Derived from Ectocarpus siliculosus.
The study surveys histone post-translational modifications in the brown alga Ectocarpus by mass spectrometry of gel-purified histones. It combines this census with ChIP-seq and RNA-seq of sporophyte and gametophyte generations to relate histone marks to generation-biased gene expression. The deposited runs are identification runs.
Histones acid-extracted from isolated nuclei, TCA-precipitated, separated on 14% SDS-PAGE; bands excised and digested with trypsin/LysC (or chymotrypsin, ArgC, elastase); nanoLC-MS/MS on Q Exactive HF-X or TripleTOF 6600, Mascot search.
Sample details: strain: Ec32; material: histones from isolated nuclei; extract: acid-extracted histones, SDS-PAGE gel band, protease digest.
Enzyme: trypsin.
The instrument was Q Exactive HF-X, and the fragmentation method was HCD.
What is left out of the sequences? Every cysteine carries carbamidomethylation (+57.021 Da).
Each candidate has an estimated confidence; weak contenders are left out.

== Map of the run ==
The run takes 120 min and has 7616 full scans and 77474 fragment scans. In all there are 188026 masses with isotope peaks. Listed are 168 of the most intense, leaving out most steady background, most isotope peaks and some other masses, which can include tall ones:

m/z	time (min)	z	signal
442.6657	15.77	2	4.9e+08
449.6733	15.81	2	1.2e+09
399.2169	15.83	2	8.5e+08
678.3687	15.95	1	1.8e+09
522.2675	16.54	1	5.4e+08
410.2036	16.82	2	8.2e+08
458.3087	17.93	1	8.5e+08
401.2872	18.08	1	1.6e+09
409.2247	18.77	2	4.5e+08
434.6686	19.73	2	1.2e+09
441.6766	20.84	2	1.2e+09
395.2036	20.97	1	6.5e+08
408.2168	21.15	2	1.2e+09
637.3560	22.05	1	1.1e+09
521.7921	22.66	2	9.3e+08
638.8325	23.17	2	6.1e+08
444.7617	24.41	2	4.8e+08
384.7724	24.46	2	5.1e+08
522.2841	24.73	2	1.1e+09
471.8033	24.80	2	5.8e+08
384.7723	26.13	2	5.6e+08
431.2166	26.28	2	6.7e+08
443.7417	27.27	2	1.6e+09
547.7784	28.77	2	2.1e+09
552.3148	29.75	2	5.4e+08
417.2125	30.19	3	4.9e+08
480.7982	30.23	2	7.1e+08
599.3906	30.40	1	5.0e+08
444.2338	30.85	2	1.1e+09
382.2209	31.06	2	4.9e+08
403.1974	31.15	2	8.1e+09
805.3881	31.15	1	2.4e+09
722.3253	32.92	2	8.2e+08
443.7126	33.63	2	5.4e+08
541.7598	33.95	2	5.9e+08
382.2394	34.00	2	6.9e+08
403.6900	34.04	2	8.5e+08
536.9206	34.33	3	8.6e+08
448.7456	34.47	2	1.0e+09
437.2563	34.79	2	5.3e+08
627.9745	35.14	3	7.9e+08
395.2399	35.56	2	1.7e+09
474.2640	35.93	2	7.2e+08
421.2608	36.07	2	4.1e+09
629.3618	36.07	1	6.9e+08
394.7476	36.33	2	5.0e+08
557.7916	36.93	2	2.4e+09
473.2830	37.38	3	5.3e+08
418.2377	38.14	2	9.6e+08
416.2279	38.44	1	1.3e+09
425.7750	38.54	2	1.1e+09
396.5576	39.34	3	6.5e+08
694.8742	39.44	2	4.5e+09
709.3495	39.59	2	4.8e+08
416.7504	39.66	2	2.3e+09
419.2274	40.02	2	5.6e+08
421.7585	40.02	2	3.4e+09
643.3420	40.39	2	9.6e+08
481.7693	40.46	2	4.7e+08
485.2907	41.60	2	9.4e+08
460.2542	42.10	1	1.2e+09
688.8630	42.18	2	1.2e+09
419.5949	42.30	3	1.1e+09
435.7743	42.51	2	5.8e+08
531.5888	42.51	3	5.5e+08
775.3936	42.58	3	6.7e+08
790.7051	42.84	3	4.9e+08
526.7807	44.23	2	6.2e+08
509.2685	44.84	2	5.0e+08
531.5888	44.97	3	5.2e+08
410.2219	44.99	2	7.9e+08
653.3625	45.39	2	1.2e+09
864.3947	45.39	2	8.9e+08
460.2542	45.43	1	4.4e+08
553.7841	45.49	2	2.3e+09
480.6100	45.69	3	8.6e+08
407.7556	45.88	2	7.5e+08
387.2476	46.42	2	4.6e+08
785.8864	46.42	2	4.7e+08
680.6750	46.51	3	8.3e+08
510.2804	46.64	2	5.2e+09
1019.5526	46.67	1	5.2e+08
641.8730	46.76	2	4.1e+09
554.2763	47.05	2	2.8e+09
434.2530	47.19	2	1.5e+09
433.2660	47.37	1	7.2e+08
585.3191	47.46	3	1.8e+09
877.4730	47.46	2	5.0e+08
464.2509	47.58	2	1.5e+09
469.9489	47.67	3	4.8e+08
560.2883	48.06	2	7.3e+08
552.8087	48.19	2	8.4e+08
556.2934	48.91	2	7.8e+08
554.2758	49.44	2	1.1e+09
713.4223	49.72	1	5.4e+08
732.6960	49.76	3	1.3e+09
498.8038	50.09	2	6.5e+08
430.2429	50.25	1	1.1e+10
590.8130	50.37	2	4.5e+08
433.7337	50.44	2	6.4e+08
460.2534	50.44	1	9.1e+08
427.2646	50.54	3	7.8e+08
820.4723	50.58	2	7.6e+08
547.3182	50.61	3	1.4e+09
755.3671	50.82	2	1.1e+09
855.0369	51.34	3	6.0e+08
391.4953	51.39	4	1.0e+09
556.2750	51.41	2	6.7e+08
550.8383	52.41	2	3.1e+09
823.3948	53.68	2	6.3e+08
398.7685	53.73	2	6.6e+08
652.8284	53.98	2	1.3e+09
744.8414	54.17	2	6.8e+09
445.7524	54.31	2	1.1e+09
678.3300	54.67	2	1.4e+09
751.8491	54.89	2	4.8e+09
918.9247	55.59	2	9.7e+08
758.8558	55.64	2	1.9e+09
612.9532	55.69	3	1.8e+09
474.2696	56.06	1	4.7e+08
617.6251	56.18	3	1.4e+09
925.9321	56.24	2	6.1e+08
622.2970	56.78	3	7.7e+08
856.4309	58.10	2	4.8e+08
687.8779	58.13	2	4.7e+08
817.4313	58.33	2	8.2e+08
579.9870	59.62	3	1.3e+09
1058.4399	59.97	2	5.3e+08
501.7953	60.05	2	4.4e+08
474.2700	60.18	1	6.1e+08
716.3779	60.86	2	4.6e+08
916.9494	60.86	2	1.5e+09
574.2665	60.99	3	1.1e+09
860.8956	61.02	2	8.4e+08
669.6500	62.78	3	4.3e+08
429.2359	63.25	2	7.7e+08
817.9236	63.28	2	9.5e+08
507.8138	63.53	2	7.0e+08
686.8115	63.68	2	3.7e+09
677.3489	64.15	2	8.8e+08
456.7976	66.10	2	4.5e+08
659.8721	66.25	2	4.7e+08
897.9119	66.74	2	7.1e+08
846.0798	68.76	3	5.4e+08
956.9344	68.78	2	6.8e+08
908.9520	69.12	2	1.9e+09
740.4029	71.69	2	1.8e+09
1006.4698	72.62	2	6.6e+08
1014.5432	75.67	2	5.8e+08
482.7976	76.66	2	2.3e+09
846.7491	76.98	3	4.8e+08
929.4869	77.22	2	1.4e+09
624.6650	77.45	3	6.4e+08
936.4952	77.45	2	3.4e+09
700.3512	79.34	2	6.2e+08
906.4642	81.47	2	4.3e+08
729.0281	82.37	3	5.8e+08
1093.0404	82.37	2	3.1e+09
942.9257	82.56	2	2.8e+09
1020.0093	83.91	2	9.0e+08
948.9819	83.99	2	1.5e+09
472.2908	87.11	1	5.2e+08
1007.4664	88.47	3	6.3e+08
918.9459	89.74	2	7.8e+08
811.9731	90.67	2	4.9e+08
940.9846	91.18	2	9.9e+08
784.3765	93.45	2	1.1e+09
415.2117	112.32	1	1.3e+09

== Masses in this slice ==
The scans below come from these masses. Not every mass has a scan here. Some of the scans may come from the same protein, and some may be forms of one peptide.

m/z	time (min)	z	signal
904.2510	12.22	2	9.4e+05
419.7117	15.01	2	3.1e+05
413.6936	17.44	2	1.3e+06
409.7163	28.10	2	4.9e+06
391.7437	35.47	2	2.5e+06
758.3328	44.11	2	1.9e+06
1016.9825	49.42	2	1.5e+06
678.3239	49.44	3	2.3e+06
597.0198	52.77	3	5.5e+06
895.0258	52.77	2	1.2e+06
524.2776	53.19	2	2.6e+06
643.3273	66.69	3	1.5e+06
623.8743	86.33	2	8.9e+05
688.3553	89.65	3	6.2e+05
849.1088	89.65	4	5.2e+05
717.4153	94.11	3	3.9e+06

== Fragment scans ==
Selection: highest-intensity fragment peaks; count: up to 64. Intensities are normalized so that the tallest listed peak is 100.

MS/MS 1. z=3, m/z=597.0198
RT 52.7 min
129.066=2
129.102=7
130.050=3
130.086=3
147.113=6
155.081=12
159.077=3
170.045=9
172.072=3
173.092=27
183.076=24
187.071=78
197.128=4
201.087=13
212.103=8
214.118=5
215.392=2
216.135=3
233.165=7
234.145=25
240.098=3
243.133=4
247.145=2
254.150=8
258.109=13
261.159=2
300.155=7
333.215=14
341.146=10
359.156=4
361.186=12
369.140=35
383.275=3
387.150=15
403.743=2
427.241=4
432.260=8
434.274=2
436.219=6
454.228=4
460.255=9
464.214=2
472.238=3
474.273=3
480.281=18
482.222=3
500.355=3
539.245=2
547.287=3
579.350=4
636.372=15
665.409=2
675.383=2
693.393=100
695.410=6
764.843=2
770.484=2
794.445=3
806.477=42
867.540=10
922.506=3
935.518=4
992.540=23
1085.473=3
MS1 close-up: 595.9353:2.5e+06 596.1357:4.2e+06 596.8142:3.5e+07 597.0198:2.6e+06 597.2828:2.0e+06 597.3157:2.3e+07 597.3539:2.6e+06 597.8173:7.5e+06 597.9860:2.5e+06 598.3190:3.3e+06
Top candidate: ILRPGQEQPGNVLLVR (90%)
Peaks accounted for:
500.355,y4
770.484,y7
867.540,y8
434.274,y8++
383.275,b3
665.409,b6
333.215,b6++
794.445,b7
922.506,b8
693.393,b13-NH3++
Likely co-fragmented peptide: EAGEIGGVFVSK, 2+, precursor 596.81. Ions: y1 147.113, b2 201.087, y2 234.145, b3 258.109, b4 387.150, y4 480.281, y5 579.350, y6 636.372, y8 806.477, y9 935.518, y10 992.540

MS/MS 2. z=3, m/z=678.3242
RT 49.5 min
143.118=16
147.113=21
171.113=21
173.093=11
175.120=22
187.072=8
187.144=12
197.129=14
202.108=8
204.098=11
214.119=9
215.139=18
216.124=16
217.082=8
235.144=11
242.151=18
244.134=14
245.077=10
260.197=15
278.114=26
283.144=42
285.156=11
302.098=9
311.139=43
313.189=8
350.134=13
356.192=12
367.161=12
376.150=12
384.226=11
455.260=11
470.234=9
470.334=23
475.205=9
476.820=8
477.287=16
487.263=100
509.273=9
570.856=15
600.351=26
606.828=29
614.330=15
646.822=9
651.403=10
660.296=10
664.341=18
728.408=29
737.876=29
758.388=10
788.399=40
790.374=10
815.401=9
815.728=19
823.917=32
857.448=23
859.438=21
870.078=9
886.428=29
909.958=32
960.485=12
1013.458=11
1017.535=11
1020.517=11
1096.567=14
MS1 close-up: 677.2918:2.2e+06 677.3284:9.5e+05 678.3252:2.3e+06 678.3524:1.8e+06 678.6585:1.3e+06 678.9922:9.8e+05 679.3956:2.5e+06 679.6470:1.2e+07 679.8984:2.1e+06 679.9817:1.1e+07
Top candidate: VAAAAAAGGEDEYEQLPNTR (99%)
Peaks accounted for:
175.120,y1
487.263,y4
244.134,y4++
600.351,y5
728.408,y6
857.448,y7
1020.517,y8
171.113,b2
242.151,b3
313.189,b4
384.226,b5
455.260,b6
1013.458,b12
470.234,y4-NH3
356.192,y6-NH3++
143.118,a2
214.119,internal AAA
285.156,internal AAAA
302.098,internal GED

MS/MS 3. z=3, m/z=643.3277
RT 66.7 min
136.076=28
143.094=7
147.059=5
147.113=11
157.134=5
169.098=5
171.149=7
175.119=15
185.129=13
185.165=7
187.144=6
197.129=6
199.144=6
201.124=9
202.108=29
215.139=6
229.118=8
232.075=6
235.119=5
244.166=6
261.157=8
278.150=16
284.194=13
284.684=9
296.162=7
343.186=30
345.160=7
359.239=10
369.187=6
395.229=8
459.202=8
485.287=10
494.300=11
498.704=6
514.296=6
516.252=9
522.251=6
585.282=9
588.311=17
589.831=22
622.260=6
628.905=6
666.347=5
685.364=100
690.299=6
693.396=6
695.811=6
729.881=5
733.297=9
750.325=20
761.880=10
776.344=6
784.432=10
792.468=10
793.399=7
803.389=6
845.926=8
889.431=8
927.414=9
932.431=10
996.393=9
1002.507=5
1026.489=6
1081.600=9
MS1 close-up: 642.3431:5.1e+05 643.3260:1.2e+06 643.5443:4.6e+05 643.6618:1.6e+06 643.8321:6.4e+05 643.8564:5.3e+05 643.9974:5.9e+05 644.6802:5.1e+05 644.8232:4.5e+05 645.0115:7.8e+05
Top candidate: unknown

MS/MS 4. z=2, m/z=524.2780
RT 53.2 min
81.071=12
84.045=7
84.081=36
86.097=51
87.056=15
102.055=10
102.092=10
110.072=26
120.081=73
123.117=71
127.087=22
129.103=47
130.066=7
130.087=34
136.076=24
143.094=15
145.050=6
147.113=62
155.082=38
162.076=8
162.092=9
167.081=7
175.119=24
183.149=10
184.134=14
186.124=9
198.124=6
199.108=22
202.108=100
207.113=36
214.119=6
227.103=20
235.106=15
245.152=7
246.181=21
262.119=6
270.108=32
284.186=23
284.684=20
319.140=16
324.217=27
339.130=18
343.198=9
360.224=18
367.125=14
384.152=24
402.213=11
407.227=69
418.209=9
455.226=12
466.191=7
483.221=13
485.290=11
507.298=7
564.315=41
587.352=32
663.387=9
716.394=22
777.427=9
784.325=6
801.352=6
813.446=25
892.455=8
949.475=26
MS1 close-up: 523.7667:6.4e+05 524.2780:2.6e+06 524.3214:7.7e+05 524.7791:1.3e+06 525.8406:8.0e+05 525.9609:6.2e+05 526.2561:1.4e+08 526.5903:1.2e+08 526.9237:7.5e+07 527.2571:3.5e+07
Top candidate: FSPEGELLR (99%)
Peaks accounted for:
175.119,y1
587.352,y5
716.394,y6
813.446,y7
407.227,y7++
235.106,b2
207.113,a2
84.045,imm. E-H2O
86.097,imm. L/I
102.055,imm. E
120.081,imm. F

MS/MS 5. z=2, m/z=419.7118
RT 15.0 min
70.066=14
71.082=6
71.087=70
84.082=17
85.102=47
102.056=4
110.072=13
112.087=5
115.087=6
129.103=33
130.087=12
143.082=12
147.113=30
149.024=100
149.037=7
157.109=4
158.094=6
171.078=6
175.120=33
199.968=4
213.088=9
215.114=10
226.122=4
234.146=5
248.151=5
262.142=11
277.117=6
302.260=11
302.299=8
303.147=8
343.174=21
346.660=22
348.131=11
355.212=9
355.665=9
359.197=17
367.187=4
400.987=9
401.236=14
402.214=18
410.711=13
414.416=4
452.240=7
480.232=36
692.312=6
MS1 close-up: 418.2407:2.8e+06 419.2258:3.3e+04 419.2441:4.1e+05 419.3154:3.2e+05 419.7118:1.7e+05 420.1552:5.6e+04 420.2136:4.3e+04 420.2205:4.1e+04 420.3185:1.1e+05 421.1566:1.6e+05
Top candidate: ARDHPDK (50%); else something else (50%)
Peaks accounted for:
147.113,y1
262.142,y2
359.197,y3
343.174,b3
480.232,b4
692.312,b6
346.660,b6++
129.103,y1-H2O
130.087,y1-NH3
452.240,a4
410.711,precursor-H2O++
70.066,imm. P
84.082,imm. K-NH3
110.072,imm. H
112.087,imm. R-NH3

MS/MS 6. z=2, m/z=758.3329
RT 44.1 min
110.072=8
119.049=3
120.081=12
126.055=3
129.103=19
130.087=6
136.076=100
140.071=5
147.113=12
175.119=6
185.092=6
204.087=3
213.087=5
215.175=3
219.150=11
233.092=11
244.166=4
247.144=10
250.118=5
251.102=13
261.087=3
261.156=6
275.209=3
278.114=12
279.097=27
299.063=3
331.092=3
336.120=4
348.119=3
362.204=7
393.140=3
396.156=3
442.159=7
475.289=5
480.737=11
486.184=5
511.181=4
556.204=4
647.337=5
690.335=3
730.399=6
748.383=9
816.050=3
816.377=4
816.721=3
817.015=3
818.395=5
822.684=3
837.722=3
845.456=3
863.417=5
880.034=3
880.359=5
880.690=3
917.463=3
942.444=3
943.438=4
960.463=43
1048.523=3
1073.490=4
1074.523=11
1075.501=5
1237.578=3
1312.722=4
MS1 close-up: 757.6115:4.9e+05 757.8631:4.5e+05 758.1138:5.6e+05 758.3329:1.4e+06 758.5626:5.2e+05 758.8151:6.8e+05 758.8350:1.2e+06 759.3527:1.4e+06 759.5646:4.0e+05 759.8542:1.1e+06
Top candidate: YDYNPDTGDITNK (99%)
Peaks accounted for:
147.113,y1
261.156,y2
362.204,y3
475.289,y4
647.337,y6
748.383,y7
863.417,y8
960.463,y9
480.737,y9++
1237.578,y11
279.097,b2
442.159,b3
556.204,b4
129.103,y1-H2O
130.087,y1-NH3
943.438,y9-NH3
261.087,b2-H2O
251.102,a2
185.092,internal PD-CO
213.087,internal PD
250.118,internal YN-CO
278.114,internal YN
393.140,internal DYN
486.184,internal PDTGD
136.076,imm. Y

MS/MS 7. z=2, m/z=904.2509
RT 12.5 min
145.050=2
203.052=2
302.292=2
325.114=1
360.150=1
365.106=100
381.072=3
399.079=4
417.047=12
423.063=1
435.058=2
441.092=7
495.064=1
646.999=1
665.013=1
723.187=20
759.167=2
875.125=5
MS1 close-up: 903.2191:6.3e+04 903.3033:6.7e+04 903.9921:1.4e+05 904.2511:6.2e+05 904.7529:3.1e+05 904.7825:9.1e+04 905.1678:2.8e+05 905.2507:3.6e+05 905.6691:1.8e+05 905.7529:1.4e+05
Top candidate: no peptide assigned

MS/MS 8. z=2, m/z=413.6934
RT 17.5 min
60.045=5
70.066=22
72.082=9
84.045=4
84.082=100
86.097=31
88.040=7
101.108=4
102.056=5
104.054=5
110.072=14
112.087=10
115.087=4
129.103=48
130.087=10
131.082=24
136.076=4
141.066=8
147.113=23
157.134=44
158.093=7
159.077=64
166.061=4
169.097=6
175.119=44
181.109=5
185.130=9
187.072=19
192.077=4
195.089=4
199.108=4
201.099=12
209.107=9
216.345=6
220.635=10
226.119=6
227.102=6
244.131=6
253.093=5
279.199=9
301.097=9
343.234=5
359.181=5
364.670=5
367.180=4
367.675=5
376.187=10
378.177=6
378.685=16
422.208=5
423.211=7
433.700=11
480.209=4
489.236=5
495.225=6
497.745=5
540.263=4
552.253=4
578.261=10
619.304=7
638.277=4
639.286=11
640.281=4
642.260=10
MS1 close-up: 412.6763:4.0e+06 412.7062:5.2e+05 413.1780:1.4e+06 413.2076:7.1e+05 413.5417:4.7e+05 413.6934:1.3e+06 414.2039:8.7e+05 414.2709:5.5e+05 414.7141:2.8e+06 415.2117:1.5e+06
Top candidate: AIM(+15.99)CSTK (70%); else something else (30%)
Peaks accounted for:
147.113,y1
495.225,y4
642.260,y5
378.177,y6++
185.130,b2
129.103,y1-H2O
130.087,y1-NH3
578.261,y5-CH4SO
157.134,a2
60.045,imm. S
84.082,imm. K-NH3
86.097,imm. L/I
101.108,imm. K
104.054,imm. M

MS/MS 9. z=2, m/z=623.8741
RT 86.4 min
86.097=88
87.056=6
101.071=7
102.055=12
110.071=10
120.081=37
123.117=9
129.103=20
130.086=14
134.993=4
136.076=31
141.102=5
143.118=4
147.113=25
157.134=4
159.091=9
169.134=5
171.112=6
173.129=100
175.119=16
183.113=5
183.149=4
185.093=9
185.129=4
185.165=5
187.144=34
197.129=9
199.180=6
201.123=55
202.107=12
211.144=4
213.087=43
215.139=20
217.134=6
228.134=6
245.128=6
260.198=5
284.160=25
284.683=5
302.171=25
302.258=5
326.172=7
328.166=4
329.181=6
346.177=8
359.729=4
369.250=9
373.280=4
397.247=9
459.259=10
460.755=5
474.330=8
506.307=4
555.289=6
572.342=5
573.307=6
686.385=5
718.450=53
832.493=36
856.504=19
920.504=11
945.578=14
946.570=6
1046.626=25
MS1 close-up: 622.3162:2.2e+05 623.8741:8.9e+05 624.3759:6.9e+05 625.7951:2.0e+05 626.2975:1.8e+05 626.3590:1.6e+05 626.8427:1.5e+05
Top candidate: SLTLNPFTLIK (99%)
Peaks accounted for:
147.113,y1
260.198,y2
373.280,y3
474.330,y4
718.450,y6
359.729,y6++
832.493,y7
945.578,y8
1046.626,y9
201.123,b2
302.171,b3
129.103,y1-H2O
130.086,y1-NH3
183.113,b2-H2O
284.160,b3-H2O
397.247,b4-H2O
173.129,a2
187.144,internal LT-CO
197.129,internal LT-H2O
215.139,internal LT
217.134,internal PF-CO
228.134,internal LN
245.128,internal PF
328.166,internal PFT-H2O
329.181,internal TLN
346.177,internal PFT
459.259,internal PFTL
572.342,internal PFTLI
86.097,imm. L/I
87.056,imm. N
120.081,imm. F

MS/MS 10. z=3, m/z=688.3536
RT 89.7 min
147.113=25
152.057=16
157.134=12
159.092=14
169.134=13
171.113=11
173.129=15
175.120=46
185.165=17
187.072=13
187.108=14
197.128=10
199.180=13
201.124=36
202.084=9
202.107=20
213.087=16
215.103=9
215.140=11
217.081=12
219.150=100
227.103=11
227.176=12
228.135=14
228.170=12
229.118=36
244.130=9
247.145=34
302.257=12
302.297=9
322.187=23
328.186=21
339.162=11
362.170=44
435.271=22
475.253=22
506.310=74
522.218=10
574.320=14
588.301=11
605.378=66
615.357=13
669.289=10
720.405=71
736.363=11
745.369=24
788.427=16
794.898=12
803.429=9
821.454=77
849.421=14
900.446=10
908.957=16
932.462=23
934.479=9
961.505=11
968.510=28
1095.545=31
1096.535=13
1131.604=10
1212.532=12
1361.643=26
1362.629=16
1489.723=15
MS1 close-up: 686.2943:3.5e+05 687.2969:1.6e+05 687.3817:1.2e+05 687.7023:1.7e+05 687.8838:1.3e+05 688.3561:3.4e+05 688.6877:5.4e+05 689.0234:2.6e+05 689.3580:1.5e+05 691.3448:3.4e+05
Top candidate: FVDLVKDDYFTDVALFR (99%)
Peaks accounted for:
175.120,y1
322.187,y2
435.271,y3
506.310,y4
605.378,y5
720.405,y6
821.454,y7
968.510,y8
1131.604,y9
1361.643,y11
1489.723,y12
745.369,y12++
794.898,y13++
908.957,y15++
247.145,b2
362.170,b3
475.253,b4
574.320,b5
932.462,b8
1095.545,b9
803.429,y7-H2O
736.363,y12-H2O++
900.446,y15-NH3++
219.150,a2
171.113,internal VA
187.108,internal VD-CO
201.124,internal DL-CO
215.103,internal VD
217.081,internal TD
228.170,internal VK
229.118,internal DL
244.130,internal KD
328.186,internal VDL
522.218,internal KDDY

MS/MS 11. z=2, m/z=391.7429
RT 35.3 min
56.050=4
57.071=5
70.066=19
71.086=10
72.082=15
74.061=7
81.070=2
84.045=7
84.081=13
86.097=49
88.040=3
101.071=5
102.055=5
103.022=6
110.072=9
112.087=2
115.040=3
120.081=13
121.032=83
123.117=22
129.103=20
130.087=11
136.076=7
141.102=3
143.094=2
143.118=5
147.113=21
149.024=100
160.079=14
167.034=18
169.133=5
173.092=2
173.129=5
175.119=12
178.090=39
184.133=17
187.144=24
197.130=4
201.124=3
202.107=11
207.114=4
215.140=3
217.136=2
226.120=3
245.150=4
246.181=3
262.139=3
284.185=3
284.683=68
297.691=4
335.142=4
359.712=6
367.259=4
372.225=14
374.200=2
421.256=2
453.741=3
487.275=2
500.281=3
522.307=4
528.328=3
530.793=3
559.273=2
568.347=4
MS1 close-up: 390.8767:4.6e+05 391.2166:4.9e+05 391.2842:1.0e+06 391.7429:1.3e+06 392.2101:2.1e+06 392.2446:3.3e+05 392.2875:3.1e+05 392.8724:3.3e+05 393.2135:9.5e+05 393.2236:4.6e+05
Top candidate: TIPVPGAK (30%); else something else (70%)
Peaks accounted for:
147.113,y1
372.225,y4
568.347,y6
215.140,b2
129.103,y1-H2O
130.087,y1-NH3
201.124,y2-NH3
197.130,b2-H2O
74.061,a1
187.144,a2
226.120,internal PGA
70.066,imm. P
72.082,imm. V
84.081,imm. K-NH3
86.097,imm. L/I

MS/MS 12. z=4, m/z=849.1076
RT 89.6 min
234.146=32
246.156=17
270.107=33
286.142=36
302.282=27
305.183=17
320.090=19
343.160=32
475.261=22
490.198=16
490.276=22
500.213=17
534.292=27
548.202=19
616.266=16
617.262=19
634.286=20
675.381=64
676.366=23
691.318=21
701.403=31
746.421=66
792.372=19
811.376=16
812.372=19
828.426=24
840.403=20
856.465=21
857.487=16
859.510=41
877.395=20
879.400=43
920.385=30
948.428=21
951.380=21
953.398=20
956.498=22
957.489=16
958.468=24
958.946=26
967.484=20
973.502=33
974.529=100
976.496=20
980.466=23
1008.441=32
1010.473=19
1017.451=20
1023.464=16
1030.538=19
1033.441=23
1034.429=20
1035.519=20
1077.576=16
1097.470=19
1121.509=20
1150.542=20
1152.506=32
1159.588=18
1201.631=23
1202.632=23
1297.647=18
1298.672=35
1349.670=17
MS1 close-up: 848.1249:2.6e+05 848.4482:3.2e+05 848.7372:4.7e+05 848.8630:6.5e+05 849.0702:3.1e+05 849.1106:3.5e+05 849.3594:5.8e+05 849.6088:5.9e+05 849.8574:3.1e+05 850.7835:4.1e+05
Top candidate: none found
Seems to contain ions of: DLGM(+15.99)DPSTYTVM(+15.99)NLDLASLNSVR, 3+, precursor 848.74. Ions: b3 286.142, y4 475.261, b5 548.202, y6 675.381, y7 746.421, y9 974.529

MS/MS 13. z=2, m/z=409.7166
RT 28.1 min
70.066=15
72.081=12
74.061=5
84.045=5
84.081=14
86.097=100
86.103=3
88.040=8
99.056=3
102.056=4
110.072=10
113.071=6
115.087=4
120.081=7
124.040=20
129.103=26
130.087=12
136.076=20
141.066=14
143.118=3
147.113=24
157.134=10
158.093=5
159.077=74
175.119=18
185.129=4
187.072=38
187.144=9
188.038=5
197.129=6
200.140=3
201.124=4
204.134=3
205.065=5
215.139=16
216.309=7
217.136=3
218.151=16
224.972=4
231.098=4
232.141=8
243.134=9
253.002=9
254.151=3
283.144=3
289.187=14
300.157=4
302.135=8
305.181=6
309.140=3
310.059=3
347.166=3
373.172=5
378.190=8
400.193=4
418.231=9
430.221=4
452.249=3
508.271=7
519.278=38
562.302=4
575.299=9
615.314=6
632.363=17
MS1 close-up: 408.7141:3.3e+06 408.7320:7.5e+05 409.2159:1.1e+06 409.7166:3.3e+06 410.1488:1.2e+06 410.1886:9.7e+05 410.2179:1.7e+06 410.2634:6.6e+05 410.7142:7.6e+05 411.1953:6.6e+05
Top candidate: no confident match

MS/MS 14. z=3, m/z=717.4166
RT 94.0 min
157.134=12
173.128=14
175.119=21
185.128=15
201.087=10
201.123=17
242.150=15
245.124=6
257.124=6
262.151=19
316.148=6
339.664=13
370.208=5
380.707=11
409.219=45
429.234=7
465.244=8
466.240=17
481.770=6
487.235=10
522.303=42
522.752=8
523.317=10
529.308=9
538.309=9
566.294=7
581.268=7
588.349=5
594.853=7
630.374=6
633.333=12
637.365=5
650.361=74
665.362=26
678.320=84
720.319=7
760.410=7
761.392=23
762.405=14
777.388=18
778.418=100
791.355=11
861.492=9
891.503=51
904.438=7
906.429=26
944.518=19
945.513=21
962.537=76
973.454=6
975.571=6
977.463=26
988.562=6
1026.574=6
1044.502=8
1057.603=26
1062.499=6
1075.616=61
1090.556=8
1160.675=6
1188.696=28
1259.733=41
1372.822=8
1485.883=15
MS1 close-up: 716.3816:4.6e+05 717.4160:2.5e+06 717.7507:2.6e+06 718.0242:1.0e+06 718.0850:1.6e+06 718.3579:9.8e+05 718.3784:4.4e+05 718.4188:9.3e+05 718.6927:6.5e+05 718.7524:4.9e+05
Top candidate: VTDIVHPVTILALQQIFSR (99%)
Peaks accounted for:
175.119,y1
262.151,y2
409.219,y3
522.303,y4
650.361,y5
778.418,y6
891.503,y7
1485.883,y13
975.571,y17++
201.123,b2
316.148,b3
429.234,b4
665.362,b6
762.405,b7
861.492,b8
962.537,b9
481.770,b9++
1075.616,b10
538.309,b10++
1188.696,b11
594.853,b11++
1259.733,b12
630.374,b12++
1372.822,b13
988.562,b18++
245.124,y2-NH3
633.333,y5-NH3
760.410,y6-H2O
761.392,y6-NH3
380.707,y6-H2O++
945.513,y8-NH3
944.518,b9-H2O
1057.603,b10-H2O
529.308,b10-H2O++
173.128,a2
637.365,a6
157.134,internal LA-CO
185.128,internal LA
242.150,internal LQ
257.124,internal QQ
370.208,internal LQQ
465.244,internal DIVH
Likely co-fragmented peptide: YGDAEALALSALAEVPDQYR, 3+, precursor 718.02. Ions: y3 466.240, y4 581.268, y5 678.320, b7 720.319, y6 777.388, b8 791.355, b9 904.438, y7 906.429, y8 977.463, y9 1090.556

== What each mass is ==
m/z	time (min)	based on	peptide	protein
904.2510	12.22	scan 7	no label	-
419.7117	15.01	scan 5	ARDHPDK (uncertain)	PTB (HnRNP) homolog family member (Ptb-1) (D7FN53), if the peptide is right
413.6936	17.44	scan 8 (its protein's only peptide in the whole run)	AIM(+15.99)CSTK (uncertain)	Uncharacterized protein (D7FI37), if the peptide is right (rests on one peptide)
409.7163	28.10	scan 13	no label	-
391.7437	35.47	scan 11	TIPVPGAK (only a guess)	Regucalcin (D7G1H5), if the peptide is right
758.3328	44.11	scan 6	YDYNPDTGDITNK	Regucalcin (D7G1H5)
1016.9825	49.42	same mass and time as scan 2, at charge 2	VAAAAAAGGEDEYEQLPNTR	Regucalcin (D7G1H5)
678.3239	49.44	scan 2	VAAAAAAGGEDEYEQLPNTR	Regucalcin (D7G1H5)
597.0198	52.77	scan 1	ILRPGQEQPGNVLLVR	PTB (HnRNP) homolog family member (Ptb-1) (D7FN53)
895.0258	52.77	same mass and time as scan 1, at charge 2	ILRPGQEQPGNVLLVR	PTB (HnRNP) homolog family member (Ptb-1) (D7FN53)
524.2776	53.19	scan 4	FSPEGELLR	Regucalcin (D7G1H5)
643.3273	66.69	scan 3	no label	-
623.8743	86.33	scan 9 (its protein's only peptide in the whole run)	SLTLNPFTLIK	Stearoyl-CoA desaturase (D8LSZ1) (rests on one peptide)
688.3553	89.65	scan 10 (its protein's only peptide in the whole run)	FVDLVKDDYFTDVALFR	PPIase cyclophilin-type domain-containing protein (D7FJR7) (rests on one peptide)
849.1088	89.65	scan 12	no label	-
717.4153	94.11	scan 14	VTDIVHPVTILALQQIFSR	PTB (HnRNP) homolog family member (Ptb-1) (D7FN53)

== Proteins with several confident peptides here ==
- Scans 1 and 14: 2 peptides of PTB (HnRNP) homolog family member (Ptb-1) (Esi_0175_0020, D7FN53). These scans cover residues 77-111 of its 921 residues. Scan 5 may belong here too.
- Scans 2, 4 and 6: 3 peptides of Regucalcin (Esi_0045_0050, D7G1H5). These scans cover residues 93-112, 193-205 and 240-248 of its 312 residues. Scan 11 may belong here too.